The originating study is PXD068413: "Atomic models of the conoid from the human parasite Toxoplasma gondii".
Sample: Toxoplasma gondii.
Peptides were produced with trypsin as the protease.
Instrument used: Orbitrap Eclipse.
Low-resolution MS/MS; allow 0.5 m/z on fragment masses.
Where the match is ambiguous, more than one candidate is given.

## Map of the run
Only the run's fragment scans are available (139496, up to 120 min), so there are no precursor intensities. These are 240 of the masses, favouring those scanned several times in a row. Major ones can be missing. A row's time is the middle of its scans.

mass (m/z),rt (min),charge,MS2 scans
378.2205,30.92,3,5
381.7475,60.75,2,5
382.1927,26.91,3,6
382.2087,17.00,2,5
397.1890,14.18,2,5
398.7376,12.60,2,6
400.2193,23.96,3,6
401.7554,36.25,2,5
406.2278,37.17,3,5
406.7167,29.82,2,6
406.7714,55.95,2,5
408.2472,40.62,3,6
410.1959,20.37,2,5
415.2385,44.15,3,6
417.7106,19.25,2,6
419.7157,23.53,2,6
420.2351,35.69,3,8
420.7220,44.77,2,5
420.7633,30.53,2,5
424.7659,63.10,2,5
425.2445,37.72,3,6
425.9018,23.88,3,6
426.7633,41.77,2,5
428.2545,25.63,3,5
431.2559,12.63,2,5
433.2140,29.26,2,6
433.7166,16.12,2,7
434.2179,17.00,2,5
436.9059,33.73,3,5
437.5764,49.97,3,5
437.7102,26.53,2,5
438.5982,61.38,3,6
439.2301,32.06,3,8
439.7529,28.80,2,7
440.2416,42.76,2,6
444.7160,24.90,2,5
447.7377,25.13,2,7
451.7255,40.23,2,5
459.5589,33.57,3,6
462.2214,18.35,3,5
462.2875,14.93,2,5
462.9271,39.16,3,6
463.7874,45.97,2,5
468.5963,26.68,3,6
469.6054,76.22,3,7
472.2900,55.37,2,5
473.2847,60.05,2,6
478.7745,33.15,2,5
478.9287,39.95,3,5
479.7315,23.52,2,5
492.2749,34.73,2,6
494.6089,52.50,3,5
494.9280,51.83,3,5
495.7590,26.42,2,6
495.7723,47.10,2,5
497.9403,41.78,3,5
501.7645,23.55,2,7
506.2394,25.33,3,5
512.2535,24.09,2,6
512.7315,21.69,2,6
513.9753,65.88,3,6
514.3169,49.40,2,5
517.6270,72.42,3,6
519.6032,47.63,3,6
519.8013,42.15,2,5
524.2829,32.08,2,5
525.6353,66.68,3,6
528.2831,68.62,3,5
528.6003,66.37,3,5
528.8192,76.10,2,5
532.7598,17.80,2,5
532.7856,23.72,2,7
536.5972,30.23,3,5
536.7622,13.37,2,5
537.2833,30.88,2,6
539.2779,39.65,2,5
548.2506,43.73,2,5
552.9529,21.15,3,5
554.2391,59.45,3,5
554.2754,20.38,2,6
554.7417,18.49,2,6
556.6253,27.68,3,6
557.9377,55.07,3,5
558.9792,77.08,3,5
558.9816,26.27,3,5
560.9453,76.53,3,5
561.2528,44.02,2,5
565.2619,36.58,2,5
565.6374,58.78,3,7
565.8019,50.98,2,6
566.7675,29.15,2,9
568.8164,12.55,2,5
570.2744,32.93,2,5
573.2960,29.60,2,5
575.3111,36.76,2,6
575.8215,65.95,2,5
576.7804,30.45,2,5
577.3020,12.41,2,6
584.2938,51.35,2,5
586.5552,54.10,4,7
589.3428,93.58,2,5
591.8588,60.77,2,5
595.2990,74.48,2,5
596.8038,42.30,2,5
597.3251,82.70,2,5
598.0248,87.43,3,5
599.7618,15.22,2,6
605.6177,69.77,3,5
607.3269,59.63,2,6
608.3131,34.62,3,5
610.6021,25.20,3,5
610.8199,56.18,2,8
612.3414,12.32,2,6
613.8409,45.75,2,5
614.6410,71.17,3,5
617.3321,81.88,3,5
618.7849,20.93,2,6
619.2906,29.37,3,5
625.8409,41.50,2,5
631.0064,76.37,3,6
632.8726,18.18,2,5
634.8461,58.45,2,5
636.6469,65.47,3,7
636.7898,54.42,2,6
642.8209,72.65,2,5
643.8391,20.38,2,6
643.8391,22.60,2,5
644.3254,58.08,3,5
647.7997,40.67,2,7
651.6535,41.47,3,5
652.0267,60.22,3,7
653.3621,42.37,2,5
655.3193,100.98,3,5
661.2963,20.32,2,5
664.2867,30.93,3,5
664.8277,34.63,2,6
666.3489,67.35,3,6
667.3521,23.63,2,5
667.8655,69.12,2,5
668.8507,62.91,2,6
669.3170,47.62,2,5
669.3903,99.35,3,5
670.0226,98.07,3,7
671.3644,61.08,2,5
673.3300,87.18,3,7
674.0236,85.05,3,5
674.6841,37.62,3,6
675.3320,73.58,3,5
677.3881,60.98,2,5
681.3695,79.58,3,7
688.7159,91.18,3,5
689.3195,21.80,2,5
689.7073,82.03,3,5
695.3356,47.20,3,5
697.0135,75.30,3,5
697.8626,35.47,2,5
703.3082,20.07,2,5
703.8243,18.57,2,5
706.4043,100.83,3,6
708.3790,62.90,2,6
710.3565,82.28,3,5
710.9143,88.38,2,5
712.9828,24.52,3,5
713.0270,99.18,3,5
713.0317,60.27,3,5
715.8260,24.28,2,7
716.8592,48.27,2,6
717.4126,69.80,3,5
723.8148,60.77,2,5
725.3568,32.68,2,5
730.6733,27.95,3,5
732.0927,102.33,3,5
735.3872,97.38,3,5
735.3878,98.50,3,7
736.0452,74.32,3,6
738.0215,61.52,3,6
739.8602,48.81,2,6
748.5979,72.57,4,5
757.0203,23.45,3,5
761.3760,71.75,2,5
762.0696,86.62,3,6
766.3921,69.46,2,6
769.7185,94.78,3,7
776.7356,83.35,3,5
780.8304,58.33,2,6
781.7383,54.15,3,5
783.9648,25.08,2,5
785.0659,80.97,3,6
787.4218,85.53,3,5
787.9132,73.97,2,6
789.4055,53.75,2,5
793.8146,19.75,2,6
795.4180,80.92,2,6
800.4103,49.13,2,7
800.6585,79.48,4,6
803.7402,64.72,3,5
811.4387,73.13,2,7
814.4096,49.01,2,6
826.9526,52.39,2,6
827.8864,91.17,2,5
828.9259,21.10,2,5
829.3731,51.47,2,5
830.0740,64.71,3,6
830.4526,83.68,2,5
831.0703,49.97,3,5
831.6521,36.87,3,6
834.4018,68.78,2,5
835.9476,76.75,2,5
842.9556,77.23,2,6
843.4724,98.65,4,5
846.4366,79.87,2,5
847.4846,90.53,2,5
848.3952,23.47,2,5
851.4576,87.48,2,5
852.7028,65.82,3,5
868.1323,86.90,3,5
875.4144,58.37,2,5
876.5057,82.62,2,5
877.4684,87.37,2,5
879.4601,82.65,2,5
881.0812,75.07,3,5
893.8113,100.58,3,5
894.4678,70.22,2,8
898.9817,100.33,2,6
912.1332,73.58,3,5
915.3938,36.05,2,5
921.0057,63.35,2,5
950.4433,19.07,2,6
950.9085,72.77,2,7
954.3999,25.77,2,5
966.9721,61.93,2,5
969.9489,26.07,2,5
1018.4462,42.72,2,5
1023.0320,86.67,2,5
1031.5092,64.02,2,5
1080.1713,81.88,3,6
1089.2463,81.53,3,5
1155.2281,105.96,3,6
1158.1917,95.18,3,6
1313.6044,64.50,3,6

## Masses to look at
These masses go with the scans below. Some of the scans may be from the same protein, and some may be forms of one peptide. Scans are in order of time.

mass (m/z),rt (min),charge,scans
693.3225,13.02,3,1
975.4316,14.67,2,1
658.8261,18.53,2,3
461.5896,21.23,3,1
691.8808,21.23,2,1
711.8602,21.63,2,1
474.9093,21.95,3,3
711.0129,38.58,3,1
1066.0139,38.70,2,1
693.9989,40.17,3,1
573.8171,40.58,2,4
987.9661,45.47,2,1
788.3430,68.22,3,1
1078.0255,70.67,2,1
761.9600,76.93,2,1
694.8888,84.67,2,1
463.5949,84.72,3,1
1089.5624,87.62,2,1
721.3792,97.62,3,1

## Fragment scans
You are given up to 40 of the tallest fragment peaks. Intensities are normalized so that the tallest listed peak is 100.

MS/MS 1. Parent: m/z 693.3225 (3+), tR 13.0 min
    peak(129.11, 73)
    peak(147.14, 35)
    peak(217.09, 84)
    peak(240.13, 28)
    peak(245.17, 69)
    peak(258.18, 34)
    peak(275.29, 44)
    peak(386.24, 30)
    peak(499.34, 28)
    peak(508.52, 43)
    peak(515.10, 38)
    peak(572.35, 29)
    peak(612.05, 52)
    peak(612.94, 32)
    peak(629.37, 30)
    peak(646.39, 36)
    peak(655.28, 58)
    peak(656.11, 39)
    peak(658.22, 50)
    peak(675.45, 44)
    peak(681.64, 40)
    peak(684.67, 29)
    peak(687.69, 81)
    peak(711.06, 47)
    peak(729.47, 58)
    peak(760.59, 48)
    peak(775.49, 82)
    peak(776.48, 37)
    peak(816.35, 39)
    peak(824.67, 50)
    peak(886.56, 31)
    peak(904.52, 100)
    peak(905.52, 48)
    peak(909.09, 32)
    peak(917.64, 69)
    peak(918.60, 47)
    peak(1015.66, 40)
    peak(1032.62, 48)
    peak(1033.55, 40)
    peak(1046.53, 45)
Ranked matches:
- DEGEKVASTEQEENQEKK 0.99
From: Bacterial surface antigen (D15) domain-containing protein (TGRH88_033940, A0A7J6K682)
Marked peaks:
147.14 y_1+
217.09 a_2+
245.17 b_2+
275.29 y_2+
386.24 y_3-H2O+
572.35 y_9-H2O++
612.05 y_16+++
646.39 y_5+
655.28 y_17+++
675.45 y_11++
687.69 precursor-H2O+++
711.06 y_12++
729.47 b_7+
760.59 y_13++
775.49 y_6+
776.48 y_6+ isotope
824.67 y_14++
904.52 y_7+
905.52 y_7+ isotope
917.64 y_16++
1032.62 y_8+
1033.55 y_8+ isotope
1046.53 b_10+

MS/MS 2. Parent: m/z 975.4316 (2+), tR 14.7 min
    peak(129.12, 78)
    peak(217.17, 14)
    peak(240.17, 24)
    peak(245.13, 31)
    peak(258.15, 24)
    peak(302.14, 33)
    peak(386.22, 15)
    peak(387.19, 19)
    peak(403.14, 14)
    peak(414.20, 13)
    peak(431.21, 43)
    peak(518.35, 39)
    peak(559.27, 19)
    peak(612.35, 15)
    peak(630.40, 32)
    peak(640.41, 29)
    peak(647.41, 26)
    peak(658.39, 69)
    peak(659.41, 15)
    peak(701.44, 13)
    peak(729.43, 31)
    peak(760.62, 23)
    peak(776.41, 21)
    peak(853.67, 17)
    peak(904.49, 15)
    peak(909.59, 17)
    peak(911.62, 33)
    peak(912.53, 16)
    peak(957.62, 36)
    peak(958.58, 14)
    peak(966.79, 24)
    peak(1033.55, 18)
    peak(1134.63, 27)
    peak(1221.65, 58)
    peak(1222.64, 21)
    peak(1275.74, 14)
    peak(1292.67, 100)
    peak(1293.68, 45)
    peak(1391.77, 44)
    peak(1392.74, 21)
Against scan 1, this peptide measures about 128.10 Da lighter. The peaks in common include scan 1's b_2+ and b_7+. Moved by the same mass, divided by the ion's charge: scan 1's y_5+ to 518.35 (y_4+ here), y_6+ to 647.41 (y_5+ here), y_7+ to 776.41 (y_6+ here), y_8+ to 904.49 (y_7+ here), y_14++ to 760.62 (y_13++ here).
Ranked matches:
- DEGEKVASTEQEENQEK 0.99
From: Bacterial surface antigen (D15) domain-containing protein (TGRH88_033940, A0A7J6K682)
Marked peaks:
129.12 y_1-H2O+
217.17 a_2+
245.13 b_2+
258.15 y_2-H2O+
302.14 b_3+
386.22 y_3-H2O+
387.19 y_3-NH3+
403.14 a_4+
414.20 b_4-NH3+
431.21 b_4+
518.35 y_4+
559.27 b_5+
630.40 a_6+ or y_5-NH3+
640.41 b_6-H2O+
647.41 y_5+
658.39 b_6+
659.41 b_6+ isotope
701.44 a_7+
729.43 b_7+
760.62 y_13++
776.41 y_6+
853.67 y_15++
904.49 y_7+
966.79 precursor-H2O++
1033.55 y_8+
1134.63 y_9+
1221.65 y_10+
1222.64 y_10+ isotope
1292.67 y_11+
1293.68 y_11+ isotope
1391.77 y_12+
1392.74 y_12+ isotope

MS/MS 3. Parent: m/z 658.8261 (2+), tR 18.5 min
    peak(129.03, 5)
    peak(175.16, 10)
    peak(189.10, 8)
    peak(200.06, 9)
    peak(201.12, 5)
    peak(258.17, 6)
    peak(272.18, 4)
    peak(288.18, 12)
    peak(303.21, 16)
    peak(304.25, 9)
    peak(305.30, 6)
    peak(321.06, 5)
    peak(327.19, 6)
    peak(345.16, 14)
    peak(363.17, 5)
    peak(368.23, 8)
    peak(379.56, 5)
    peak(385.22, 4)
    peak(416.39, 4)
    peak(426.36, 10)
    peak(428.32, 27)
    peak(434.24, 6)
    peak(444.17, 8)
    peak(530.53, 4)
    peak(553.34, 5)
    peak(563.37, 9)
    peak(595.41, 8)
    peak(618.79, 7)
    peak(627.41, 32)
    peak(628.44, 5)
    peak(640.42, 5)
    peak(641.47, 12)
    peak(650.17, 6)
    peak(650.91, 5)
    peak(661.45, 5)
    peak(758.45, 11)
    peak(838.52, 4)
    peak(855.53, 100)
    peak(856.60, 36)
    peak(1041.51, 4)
Ranked matches:
- TSSSVPPSVGDQR 0.99
From: Bacterial surface antigen (D15) domain-containing protein (TGRH88_033940, A0A7J6K682)
Marked peaks:
175.16 y_1+
189.10 b_2+
258.17 b_3-H2O+
303.21 y_2+
345.16 b_4-H2O+
363.17 b_4+
428.32 y_8++
434.24 a_5+
444.17 b_5-H2O+
661.45 y_6+
758.45 y_7+
838.52 y_8-NH3+
855.53 y_8+
856.60 y_8+ isotope
1041.51 y_10+

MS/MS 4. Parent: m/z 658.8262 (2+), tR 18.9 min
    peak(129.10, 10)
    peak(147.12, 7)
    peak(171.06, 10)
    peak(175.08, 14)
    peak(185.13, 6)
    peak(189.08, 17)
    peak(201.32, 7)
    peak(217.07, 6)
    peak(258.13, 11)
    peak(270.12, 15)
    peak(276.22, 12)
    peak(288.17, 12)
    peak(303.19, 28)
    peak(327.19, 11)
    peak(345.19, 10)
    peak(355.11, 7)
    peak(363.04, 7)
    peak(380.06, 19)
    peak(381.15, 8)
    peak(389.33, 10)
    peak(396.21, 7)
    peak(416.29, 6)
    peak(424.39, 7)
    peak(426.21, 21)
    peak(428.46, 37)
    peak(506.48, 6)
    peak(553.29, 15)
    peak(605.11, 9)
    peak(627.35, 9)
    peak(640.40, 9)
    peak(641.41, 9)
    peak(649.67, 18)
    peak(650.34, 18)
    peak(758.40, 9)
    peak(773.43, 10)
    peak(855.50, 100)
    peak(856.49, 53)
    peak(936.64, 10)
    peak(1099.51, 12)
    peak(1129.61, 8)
The same precursor as scan 3 and at about the same time. Recurring here: that scan's b_2+, b_4+, y_1+, y_2+, y_7+, y_8+ and y_8++.
Ranked matches:
- TSSSVPPSVGDQR 0.99
From: Bacterial surface antigen (D15) domain-containing protein (TGRH88_033940, A0A7J6K682)
Marked peaks:
171.06 b_2-H2O+
175.08 y_1+
189.08 b_2+
258.13 b_3-H2O+
276.22 b_3+
303.19 y_2+
345.19 b_4-H2O+
363.04 b_4+
428.46 y_8++
649.67 precursor-H2O++
758.40 y_7+
855.50 y_8+
856.49 y_8+ isotope

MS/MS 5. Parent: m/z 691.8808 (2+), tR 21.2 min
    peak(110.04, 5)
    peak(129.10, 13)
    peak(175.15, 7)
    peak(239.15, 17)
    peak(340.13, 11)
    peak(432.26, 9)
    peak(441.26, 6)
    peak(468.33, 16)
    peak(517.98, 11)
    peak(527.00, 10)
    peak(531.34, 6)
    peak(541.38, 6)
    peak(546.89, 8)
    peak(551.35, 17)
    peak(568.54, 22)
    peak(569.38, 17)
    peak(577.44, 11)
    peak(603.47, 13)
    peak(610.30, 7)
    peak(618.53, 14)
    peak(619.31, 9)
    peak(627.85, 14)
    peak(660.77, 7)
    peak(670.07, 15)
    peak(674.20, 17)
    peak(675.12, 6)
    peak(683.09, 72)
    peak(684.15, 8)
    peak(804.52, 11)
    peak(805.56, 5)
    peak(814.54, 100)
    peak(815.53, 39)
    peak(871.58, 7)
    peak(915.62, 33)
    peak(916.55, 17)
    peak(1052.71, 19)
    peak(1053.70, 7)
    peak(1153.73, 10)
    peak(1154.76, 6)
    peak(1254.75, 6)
Ranked matches:
- KTTHTPWVLSGR 0.99
From: Bacterial surface antigen (D15) domain-containing protein (TGRH88_033940, A0A7J6K682)
Marked peaks:
110.04 imm. H
175.15 y_1+
432.26 y_4+
468.33 b_4+
517.98 y_9-H2O++
527.00 y_9++
531.34 y_5+
541.38 a_5+
551.35 b_5-H2O+
568.54 y_10-H2O++
569.38 b_5+
577.44 y_10++
627.85 y_11++
683.09 precursor-H2O++
814.54 y_7+
815.53 y_7+ isotope
915.62 y_8+
916.55 y_8+ isotope
1052.71 y_9+
1053.70 y_9+ isotope
1153.73 y_10+
1154.76 y_10+ isotope
1254.75 y_11+

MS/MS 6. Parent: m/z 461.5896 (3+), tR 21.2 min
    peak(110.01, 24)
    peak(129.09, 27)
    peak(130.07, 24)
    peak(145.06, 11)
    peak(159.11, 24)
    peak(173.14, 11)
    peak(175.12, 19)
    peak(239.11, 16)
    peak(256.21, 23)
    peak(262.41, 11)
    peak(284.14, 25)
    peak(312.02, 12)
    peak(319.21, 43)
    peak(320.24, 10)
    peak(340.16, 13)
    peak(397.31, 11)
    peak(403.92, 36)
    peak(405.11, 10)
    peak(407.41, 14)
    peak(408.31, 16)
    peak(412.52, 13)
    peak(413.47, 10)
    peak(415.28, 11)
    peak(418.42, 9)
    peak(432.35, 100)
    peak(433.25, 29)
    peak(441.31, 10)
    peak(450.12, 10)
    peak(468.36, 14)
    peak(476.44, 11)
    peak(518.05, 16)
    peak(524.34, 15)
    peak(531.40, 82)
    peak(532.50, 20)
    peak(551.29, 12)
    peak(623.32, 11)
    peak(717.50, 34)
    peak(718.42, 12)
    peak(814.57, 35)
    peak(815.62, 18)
The same neutral mass as scan 5, at another charge and at about the same time. Recurring here: scan 5's b_4+, y_1+, y_4+, y_5+ and y_7+.
Ranked matches:
- KTTHTPWVLSGR 0.99
From: Bacterial surface antigen (D15) domain-containing protein (TGRH88_033940, A0A7J6K682)
Marked peaks:
110.01 imm. H
159.11 imm. W
175.12 y_1+
319.21 y_3+
403.92 b_11+++
415.28 y_4-NH3+
432.35 y_4+
433.25 y_4+ isotope
468.36 b_4+
476.44 b_8++
518.05 y_9-H2O++
531.40 y_5+
532.50 y_5+ isotope
551.29 b_5-H2O+
717.50 y_6+
718.42 y_6+ isotope
814.57 y_7+
815.62 y_7+ isotope

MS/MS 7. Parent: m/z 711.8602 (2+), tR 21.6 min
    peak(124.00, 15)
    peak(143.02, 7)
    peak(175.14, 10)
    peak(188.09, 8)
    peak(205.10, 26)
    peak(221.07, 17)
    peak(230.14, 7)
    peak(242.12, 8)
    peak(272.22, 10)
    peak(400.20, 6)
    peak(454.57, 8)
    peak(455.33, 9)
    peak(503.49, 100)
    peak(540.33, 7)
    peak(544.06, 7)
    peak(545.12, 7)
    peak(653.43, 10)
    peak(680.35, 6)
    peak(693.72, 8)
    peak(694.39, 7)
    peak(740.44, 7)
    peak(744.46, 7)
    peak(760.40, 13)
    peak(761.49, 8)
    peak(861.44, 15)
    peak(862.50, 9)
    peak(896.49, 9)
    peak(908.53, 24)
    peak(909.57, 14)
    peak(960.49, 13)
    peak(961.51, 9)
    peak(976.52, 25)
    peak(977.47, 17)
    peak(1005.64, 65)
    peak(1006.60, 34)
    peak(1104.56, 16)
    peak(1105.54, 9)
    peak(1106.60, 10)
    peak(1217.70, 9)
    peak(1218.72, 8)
Ranked matches:
- AASSTPPASPFHPR 0.99
From: Bacterial surface antigen (D15) domain-containing protein (TGRH88_033940, A0A7J6K682)
Marked peaks:
143.02 b_2+
175.14 y_1+
230.14 b_3+
272.22 y_2+
400.20 b_5-H2O+
503.49 y_9++
653.43 y_5+
740.44 y_6+
908.53 y_8+
909.57 y_8+ isotope
1005.64 y_9+
1006.60 y_9+ isotope
1106.60 y_10+

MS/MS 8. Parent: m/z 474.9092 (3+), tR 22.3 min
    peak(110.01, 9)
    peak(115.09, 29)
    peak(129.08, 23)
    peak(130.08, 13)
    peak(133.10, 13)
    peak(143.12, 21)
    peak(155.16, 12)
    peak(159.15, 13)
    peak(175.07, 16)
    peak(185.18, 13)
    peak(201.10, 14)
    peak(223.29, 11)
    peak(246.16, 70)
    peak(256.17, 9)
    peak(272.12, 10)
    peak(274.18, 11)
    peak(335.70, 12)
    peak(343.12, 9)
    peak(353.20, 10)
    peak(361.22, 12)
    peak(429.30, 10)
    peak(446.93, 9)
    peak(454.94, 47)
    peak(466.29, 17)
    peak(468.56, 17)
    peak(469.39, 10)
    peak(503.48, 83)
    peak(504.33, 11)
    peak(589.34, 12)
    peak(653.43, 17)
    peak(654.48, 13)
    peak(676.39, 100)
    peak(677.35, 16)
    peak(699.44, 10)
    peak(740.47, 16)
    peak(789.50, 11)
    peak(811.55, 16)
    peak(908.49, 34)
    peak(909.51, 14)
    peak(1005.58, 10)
The same neutral mass as scan 7, at another charge. Shared peaks include scan 7's b_2+, y_1+, y_2+, y_5+, y_6+, y_8+, y_9+ and y_9++.
Ranked matches:
- AASSTPPASPFHPR 0.99
From: Bacterial surface antigen (D15) domain-containing protein (TGRH88_033940, A0A7J6K682)
Marked peaks:
110.01 imm. H
115.09 a_2+
143.12 b_2+
159.15 b_4++
175.07 y_1+
272.12 y_2+
454.94 y_8++
503.48 y_9++
653.43 y_5+
676.39 y_13++
740.47 y_6+
811.55 y_7+
908.49 y_8+
909.51 y_8+ isotope
1005.58 y_9+

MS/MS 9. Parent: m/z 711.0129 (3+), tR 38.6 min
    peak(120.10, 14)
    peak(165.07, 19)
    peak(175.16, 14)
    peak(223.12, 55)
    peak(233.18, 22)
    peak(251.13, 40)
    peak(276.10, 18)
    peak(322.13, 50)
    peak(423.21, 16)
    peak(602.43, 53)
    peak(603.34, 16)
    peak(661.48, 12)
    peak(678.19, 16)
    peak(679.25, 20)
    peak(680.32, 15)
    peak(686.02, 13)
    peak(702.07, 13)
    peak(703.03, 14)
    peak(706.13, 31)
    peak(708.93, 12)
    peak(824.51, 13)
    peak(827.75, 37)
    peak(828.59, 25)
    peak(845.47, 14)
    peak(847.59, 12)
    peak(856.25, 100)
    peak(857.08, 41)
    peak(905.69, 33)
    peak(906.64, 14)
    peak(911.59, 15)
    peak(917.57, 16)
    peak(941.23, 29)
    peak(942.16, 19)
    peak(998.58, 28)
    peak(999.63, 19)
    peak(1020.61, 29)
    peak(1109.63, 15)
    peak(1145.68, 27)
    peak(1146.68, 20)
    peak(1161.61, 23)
Ranked matches:
- SYAVGPSDVC[Carbamidomethyl]HIQDPTTKR 0.90
From: Bacterial surface antigen (D15) domain-containing protein (TGRH88_033940, A0A7J6K682)
Marked peaks:
175.16 y_1+
223.12 a_2+
233.18 b_2-H2O+
251.13 b_2+
322.13 b_3+
423.21 y_7++
602.43 y_5+
603.34 y_5+ isotope
678.19 y_11++
827.75 y_14++
845.47 y_7+
856.25 y_15++
905.69 y_16++
941.23 y_17++

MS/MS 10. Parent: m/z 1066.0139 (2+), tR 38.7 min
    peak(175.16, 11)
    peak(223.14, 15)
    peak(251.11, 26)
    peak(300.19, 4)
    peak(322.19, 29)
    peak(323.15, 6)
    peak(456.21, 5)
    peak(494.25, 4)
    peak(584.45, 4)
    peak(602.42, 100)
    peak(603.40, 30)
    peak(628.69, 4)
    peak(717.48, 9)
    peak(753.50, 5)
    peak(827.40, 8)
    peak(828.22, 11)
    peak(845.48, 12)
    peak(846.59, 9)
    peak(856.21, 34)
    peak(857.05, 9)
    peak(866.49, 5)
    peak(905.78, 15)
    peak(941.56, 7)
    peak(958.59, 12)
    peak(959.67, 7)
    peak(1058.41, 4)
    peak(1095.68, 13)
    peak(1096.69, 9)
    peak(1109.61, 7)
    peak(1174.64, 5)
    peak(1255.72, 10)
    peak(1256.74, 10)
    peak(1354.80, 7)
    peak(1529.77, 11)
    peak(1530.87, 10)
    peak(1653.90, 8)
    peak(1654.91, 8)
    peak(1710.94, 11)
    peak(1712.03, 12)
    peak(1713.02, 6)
Same neutral mass as scan 9, in a different charge state and at about the same time. Shared peaks include scan 9's b_2+, b_3+, y_1+, y_5+, y_7+, y_15++ and y_16++.
Ranked matches:
- SYAVGPSDVC[Carbamidomethyl]HIQDPTTKR 0.99
From: Bacterial surface antigen (D15) domain-containing protein (TGRH88_033940, A0A7J6K682)
Marked peaks:
175.16 y_1+
223.14 a_2+
251.11 b_2+
322.19 b_3+
584.45 y_5-H2O+
602.42 y_5+
603.40 y_5+ isotope
628.69 y_10++
717.48 y_6+
827.40 y_14++ or y_7-H2O+
845.48 y_7+
846.59 y_7+ isotope
856.21 y_15++
905.78 y_16++
941.56 y_8-NH3+
958.59 y_8+
959.67 y_8+ isotope
1095.68 y_9+
1096.69 y_9+ isotope
1255.72 y_10+
1256.74 y_10+ isotope
1354.80 y_11+
1529.77 b_14+
1530.87 b_14+ isotope
1653.90 y_14+
1654.91 y_14+ isotope
1710.94 y_15+
1712.03 y_15+ isotope

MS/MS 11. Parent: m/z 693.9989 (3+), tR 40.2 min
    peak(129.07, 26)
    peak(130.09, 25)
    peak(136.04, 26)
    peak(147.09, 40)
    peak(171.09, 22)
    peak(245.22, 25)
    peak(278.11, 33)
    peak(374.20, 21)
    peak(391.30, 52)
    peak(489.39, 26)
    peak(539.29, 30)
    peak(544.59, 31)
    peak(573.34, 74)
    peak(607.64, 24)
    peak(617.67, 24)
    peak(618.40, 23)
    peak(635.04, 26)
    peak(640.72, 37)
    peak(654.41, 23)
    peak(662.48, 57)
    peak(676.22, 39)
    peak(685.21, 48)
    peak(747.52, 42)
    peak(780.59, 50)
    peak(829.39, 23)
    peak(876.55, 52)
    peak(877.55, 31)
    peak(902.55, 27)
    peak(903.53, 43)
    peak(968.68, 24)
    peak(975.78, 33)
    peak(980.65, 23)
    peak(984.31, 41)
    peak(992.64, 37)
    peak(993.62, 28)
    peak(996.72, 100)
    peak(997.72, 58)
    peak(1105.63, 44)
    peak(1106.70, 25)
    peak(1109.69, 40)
Ranked matches:
- LYDERGEELVEEEDKAR 0.99
From: Chorismate synthase (AROC, O02607)
Marked peaks:
136.04 imm. Y
245.22 y_4++
489.39 y_4+
544.59 b_9-H2O++ or y_9++
618.40 y_5+
747.52 y_6+
780.59 y_13++
876.55 y_7+
877.55 y_7+ isotope
902.55 y_15++
984.31 y_16++
992.64 b_8+
993.62 b_8+ isotope
1105.63 b_9+
1106.70 b_9+ isotope

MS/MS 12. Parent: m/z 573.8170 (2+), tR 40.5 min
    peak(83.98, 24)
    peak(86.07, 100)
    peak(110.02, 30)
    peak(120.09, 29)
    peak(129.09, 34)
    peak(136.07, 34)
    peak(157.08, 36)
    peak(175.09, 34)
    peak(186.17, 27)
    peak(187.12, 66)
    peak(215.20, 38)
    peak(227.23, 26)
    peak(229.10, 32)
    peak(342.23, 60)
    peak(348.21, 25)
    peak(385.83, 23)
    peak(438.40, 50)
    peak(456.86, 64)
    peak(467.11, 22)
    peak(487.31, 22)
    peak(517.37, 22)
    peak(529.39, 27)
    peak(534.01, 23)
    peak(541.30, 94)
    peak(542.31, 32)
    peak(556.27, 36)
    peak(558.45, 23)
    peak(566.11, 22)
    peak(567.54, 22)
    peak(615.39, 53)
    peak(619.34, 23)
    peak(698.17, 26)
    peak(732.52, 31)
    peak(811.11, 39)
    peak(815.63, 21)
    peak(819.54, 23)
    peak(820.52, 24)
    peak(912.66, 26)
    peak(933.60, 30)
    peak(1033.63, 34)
Ranked matches:
- LTGPYGAGAALR 0.99
From: Bacterial surface antigen (D15) domain-containing protein (TGRH88_033940, A0A7J6K682)
Marked peaks:
136.07 imm. Y
157.08 y_1-H2O+
175.09 y_1+
187.12 a_2+
215.20 b_2+
438.40 y_9++
467.11 y_10++
487.31 y_5+
517.37 y_11++
558.45 y_6+
615.39 y_7+
1033.63 y_11+

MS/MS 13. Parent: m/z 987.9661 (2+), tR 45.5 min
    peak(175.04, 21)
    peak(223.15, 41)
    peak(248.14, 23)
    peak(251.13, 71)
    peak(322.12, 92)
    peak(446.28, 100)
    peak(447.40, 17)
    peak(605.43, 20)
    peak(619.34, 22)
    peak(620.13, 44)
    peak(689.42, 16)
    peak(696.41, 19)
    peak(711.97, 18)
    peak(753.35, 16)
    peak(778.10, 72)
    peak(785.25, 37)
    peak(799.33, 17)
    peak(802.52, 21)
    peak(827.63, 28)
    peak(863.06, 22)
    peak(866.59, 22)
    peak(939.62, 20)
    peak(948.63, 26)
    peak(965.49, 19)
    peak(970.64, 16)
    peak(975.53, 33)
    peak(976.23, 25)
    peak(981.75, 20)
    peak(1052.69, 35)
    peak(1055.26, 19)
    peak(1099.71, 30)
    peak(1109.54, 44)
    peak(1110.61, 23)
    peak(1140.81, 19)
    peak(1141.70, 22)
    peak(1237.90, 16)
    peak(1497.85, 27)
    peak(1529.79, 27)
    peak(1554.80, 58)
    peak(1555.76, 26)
Relative to scan 10, this peptide measures about 156.10 Da lighter. Shared peaks include scan 10's b_2+, b_3+ and b_14+. Shifted by that mass: that scan's y_5+ to 446.28 (y_4+ here), y_7+ to 689.42 (y_6+ here), y_8+ to 802.52 (y_7+ here), y_9+ to 939.62 (y_8+ here), y_10+ to 1099.71 (y_9+ here).
Ranked matches:
- SYAVGPSDVC[Carbamidomethyl]HIQDPTTK 0.99
From: Bacterial surface antigen (D15) domain-containing protein (TGRH88_033940, A0A7J6K682)
Marked peaks:
223.15 a_2+
248.14 y_2+
251.13 b_2+
322.12 b_3+
446.28 y_4+
447.40 y_4+ isotope
689.42 y_6+
778.10 y_14++
802.52 y_7+
827.63 y_15++
863.06 y_16++
939.62 y_8+
1099.71 y_9+
1497.85 y_13+
1529.79 b_14+
1554.80 y_14+
1555.76 y_14+ isotope

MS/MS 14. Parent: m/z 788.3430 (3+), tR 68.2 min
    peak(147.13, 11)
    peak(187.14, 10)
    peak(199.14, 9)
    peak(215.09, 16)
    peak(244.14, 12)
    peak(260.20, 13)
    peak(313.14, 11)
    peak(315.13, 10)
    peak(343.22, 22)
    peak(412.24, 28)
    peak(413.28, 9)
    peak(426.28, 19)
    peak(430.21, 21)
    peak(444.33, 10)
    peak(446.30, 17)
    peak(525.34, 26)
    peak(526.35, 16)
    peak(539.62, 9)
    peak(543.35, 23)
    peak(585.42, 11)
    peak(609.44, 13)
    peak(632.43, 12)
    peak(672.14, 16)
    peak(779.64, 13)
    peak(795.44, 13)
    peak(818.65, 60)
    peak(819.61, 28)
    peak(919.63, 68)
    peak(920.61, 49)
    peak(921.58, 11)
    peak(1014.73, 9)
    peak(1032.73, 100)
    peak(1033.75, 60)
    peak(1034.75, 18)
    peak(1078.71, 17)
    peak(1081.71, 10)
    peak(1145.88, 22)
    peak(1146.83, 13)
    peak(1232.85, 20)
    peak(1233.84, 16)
Ranked matches: no peptide assigned

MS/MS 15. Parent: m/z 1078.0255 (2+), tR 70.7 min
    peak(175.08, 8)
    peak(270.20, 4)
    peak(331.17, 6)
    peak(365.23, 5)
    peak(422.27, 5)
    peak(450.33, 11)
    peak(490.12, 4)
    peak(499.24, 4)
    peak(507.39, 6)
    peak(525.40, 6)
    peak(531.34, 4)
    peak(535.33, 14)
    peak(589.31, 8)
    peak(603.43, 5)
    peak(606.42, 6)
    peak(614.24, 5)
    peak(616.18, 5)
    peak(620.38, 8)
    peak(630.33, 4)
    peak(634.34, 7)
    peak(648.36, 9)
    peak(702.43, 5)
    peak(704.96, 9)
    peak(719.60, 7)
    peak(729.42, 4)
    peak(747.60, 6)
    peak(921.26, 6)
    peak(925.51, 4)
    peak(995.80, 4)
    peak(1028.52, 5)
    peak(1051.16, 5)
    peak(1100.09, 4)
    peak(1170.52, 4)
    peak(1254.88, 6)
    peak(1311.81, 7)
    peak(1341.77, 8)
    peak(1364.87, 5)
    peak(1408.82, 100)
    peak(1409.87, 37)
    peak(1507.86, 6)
Ranked matches:
- IGC[Carbamidomethyl]GFLVPGGSGGASIC[Carbamidomethyl]DKFR 0.90
From: Bacterial surface antigen (D15) domain-containing protein (TGRH88_033940, A0A7J6K682)
Marked peaks:
175.08 y_1+
331.17 b_3+
450.33 y_3+
507.39 a_5+
535.33 b_5+
620.38 a_6+
630.33 b_6-H2O+
648.36 b_6+
704.96 y_14++
719.60 a_7+
729.42 b_7-H2O+
747.60 b_7+
925.51 y_7+
1254.88 y_12+
1311.81 y_13+
1408.82 y_14+
1409.87 y_14+ isotope
1507.86 y_15+

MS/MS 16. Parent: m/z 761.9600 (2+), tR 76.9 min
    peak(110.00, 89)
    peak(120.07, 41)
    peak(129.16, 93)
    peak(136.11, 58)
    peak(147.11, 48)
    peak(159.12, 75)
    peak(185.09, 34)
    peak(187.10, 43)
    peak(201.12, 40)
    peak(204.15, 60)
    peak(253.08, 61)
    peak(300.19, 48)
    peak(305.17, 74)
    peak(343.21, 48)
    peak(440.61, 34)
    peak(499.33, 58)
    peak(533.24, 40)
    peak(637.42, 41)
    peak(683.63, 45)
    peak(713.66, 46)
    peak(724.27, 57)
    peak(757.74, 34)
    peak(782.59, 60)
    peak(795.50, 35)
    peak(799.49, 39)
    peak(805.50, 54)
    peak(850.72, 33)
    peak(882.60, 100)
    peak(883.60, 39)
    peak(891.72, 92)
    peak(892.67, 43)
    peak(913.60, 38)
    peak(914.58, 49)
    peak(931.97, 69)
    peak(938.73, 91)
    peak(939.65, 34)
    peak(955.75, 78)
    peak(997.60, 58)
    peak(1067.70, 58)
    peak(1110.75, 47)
Ranked matches:
- GVWLEGVVALPVRK 0.99
From: Bacterial surface antigen (D15) domain-containing protein (TGRH88_033940, A0A7J6K682)
Marked peaks:
129.16 a_2+
147.11 y_1+
159.12 imm. W
343.21 b_3+
499.33 y_4+
683.63 y_6+
782.59 y_7+
938.73 y_9+
939.65 y_9+ isotope
1067.70 y_10+

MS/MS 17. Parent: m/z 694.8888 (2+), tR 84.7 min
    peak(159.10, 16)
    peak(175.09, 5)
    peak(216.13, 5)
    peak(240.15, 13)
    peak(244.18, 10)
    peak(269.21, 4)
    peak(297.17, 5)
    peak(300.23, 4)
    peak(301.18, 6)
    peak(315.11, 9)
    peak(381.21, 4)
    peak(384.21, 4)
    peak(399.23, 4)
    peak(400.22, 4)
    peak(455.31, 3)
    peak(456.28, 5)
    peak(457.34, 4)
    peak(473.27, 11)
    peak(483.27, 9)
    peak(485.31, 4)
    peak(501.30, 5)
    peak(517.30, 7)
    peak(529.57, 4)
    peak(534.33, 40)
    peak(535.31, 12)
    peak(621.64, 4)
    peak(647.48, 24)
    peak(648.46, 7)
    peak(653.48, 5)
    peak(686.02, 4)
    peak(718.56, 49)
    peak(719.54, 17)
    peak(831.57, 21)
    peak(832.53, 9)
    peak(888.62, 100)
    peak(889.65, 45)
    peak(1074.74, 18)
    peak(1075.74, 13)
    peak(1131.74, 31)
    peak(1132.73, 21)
Ranked matches:
- GTVGWGLALPVYR 0.99
From: Bacterial surface antigen (D15) domain-containing protein (TGRH88_033940, A0A7J6K682)
Marked peaks:
175.09 y_1+
240.15 b_3-H2O+
297.17 b_4-H2O+
315.11 b_4+
473.27 a_5+
483.27 b_5-H2O+
501.30 b_5+
517.30 y_4-NH3+
534.33 y_4+
535.31 y_4+ isotope
647.48 y_5+
648.46 y_5+ isotope
653.48 b_7-H2O+
686.02 precursor-H2O++
718.56 y_6+
719.54 y_6+ isotope
831.57 y_7+
832.53 y_7+ isotope
888.62 y_8+
889.65 y_8+ isotope
1074.74 y_9+
1075.74 y_9+ isotope
1131.74 y_10+
1132.73 y_10+ isotope

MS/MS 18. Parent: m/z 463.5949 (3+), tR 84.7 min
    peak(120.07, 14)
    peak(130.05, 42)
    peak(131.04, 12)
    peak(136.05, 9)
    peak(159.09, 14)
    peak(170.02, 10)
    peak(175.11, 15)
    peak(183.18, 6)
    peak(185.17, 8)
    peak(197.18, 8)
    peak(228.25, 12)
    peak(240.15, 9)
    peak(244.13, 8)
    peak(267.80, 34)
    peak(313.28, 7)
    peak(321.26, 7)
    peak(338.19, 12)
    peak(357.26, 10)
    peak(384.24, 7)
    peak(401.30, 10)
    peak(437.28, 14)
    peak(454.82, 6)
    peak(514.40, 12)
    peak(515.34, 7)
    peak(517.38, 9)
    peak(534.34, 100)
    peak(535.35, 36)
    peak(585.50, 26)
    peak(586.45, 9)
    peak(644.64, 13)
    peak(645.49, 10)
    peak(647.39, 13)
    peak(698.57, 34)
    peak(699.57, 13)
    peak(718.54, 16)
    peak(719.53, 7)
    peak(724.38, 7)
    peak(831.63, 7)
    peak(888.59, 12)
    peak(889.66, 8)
The same neutral mass as scan 17, in a different charge state and at about the same time. Shared peaks include scan 17's y_1+, y_4+, y_5+, y_6+, y_7+ and y_8+.
Ranked matches:
- GTVGWGLALPVYR 0.99
From: Bacterial surface antigen (D15) domain-containing protein (TGRH88_033940, A0A7J6K682)
Marked peaks:
130.05 b_3++
136.05 imm. Y
175.11 y_1+
240.15 b_3-H2O+
267.80 y_4++
321.26 y_2-NH3+
338.19 y_2+
437.28 y_3+
517.38 b_11-H2O++ or y_4-NH3+
534.34 y_4+
535.35 y_4+ isotope
647.39 y_5+
718.54 y_6+
719.53 y_6+ isotope
724.38 b_8-H2O+
831.63 y_7+
888.59 y_8+
889.66 y_8+ isotope

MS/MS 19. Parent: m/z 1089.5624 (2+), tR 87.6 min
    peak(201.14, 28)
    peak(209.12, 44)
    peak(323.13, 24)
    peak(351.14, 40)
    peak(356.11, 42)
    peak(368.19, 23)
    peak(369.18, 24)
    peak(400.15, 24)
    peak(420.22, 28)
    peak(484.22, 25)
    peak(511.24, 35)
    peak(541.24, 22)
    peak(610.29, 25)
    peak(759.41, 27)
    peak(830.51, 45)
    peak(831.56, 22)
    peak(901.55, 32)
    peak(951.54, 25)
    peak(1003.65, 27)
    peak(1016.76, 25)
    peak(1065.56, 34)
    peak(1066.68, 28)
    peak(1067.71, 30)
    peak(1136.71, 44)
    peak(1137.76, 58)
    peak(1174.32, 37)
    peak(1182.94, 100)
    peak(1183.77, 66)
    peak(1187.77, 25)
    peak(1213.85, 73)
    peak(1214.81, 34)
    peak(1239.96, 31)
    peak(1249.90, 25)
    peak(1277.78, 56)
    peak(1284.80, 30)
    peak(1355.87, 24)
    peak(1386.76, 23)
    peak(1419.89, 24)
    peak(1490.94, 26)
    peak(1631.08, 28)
Ranked matches:
- AHFQGFAAAPLPLTM[Oxidation]FSLSR 0.90
From: Bacterial surface antigen (D15) domain-containing protein (TGRH88_033940, A0A7J6K682)
Marked peaks:
209.12 b_2+
356.11 b_3+
484.22 b_4+
541.24 b_5+
759.41 b_7+
830.51 b_8+
831.56 b_8+ isotope
901.55 b_9+
1067.71 y_9+
1277.78 y_11+
1419.89 y_13+
1490.94 y_14+

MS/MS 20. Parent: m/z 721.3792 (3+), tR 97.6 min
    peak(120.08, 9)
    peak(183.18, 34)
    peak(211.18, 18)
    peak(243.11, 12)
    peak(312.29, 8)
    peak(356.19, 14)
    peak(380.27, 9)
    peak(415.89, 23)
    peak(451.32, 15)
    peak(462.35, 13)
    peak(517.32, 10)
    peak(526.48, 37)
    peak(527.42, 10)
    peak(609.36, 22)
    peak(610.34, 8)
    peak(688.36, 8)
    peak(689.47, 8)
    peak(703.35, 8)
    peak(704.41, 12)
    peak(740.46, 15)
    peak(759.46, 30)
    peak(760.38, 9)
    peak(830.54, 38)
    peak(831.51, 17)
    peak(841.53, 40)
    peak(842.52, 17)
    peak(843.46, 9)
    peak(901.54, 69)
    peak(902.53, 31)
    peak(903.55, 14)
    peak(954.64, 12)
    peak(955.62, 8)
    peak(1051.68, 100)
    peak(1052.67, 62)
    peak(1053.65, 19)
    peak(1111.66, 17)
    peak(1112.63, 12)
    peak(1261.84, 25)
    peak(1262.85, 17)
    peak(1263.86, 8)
Compared with scan 19, the neutral mass is about 15.99 Da lighter. The peaks in common include that scan's b_3+, b_7+, b_8+ and b_9+. Shifted by that mass: scan 19's y_9+ to 1051.68, y_11+ to 1261.84.
Ranked matches:
- AHFQGFAAAPLPLTMFSLSR 0.99
From: Bacterial surface antigen (D15) domain-containing protein (TGRH88_033940, A0A7J6K682)
Marked peaks:
120.08 imm. F
356.19 b_3+
380.27 b_7++
415.89 b_8++
451.32 b_9++
462.35 y_4+
526.48 y_9++
609.36 y_5+
610.34 y_5+ isotope
688.36 b_6+
740.46 y_6+
759.46 b_7+
760.38 b_7+ isotope
830.54 b_8+
831.51 b_8+ isotope
841.53 y_7+
842.52 y_7+ isotope
901.54 b_9+
902.53 b_9+ isotope
954.64 y_8+
955.62 y_8+ isotope
1051.68 y_9+
1052.67 y_9+ isotope
1111.66 b_11+
1112.63 b_11+ isotope
1261.84 y_11+
1262.85 y_11+ isotope

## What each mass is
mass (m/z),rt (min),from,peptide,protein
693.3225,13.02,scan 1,DEGEKVASTEQEENQEKK,Bacterial surface antigen (D15) domain-containing protein (A0A7J6K682)
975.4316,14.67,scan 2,DEGEKVASTEQEENQEK,Bacterial surface antigen (D15) domain-containing protein (A0A7J6K682)
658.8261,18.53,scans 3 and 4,TSSSVPPSVGDQR,Bacterial surface antigen (D15) domain-containing protein (A0A7J6K682)
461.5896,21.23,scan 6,KTTHTPWVLSGR,Bacterial surface antigen (D15) domain-containing protein (A0A7J6K682)
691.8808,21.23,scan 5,KTTHTPWVLSGR,Bacterial surface antigen (D15) domain-containing protein (A0A7J6K682)
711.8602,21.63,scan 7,AASSTPPASPFHPR,Bacterial surface antigen (D15) domain-containing protein (A0A7J6K682)
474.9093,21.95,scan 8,AASSTPPASPFHPR,Bacterial surface antigen (D15) domain-containing protein (A0A7J6K682)
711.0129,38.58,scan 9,SYAVGPSDVC[Carbamidomethyl]HIQDPTTKR,Bacterial surface antigen (D15) domain-containing protein (A0A7J6K682)
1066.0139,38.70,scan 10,SYAVGPSDVC[Carbamidomethyl]HIQDPTTKR,Bacterial surface antigen (D15) domain-containing protein (A0A7J6K682)
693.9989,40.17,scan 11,LYDERGEELVEEEDKAR,AROC
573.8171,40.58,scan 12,LTGPYGAGAALR,Bacterial surface antigen (D15) domain-containing protein (A0A7J6K682)
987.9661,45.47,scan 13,SYAVGPSDVC[Carbamidomethyl]HIQDPTTK,Bacterial surface antigen (D15) domain-containing protein (A0A7J6K682)
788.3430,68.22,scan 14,unknown,-
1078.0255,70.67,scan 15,IGC[Carbamidomethyl]GFLVPGGSGGASIC[Carbamidomethyl]DKFR,Bacterial surface antigen (D15) domain-containing protein (A0A7J6K682)
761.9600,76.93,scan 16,GVWLEGVVALPVRK,Bacterial surface antigen (D15) domain-containing protein (A0A7J6K682)
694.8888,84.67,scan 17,GTVGWGLALPVYR,Bacterial surface antigen (D15) domain-containing protein (A0A7J6K682)
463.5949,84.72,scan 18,GTVGWGLALPVYR,Bacterial surface antigen (D15) domain-containing protein (A0A7J6K682)
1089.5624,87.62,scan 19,AHFQGFAAAPLPLTM[Oxidation]FSLSR,Bacterial surface antigen (D15) domain-containing protein (A0A7J6K682)
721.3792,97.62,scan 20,AHFQGFAAAPLPLTMFSLSR,Bacterial surface antigen (D15) domain-containing protein (A0A7J6K682)

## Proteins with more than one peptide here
- Scans 1, 2, 3, 4, 5, 6, 7, 8, 9, 10, 12, 13, 15, 16, 17, 18, 19 and 20: 12 peptides of Bacterial surface antigen (D15) domain-containing protein (TGRH88_033940, A0A7J6K682). These scans cover residues 380-399, 411-472, 476-494, 526-552 and 596-622 of its 644 residues.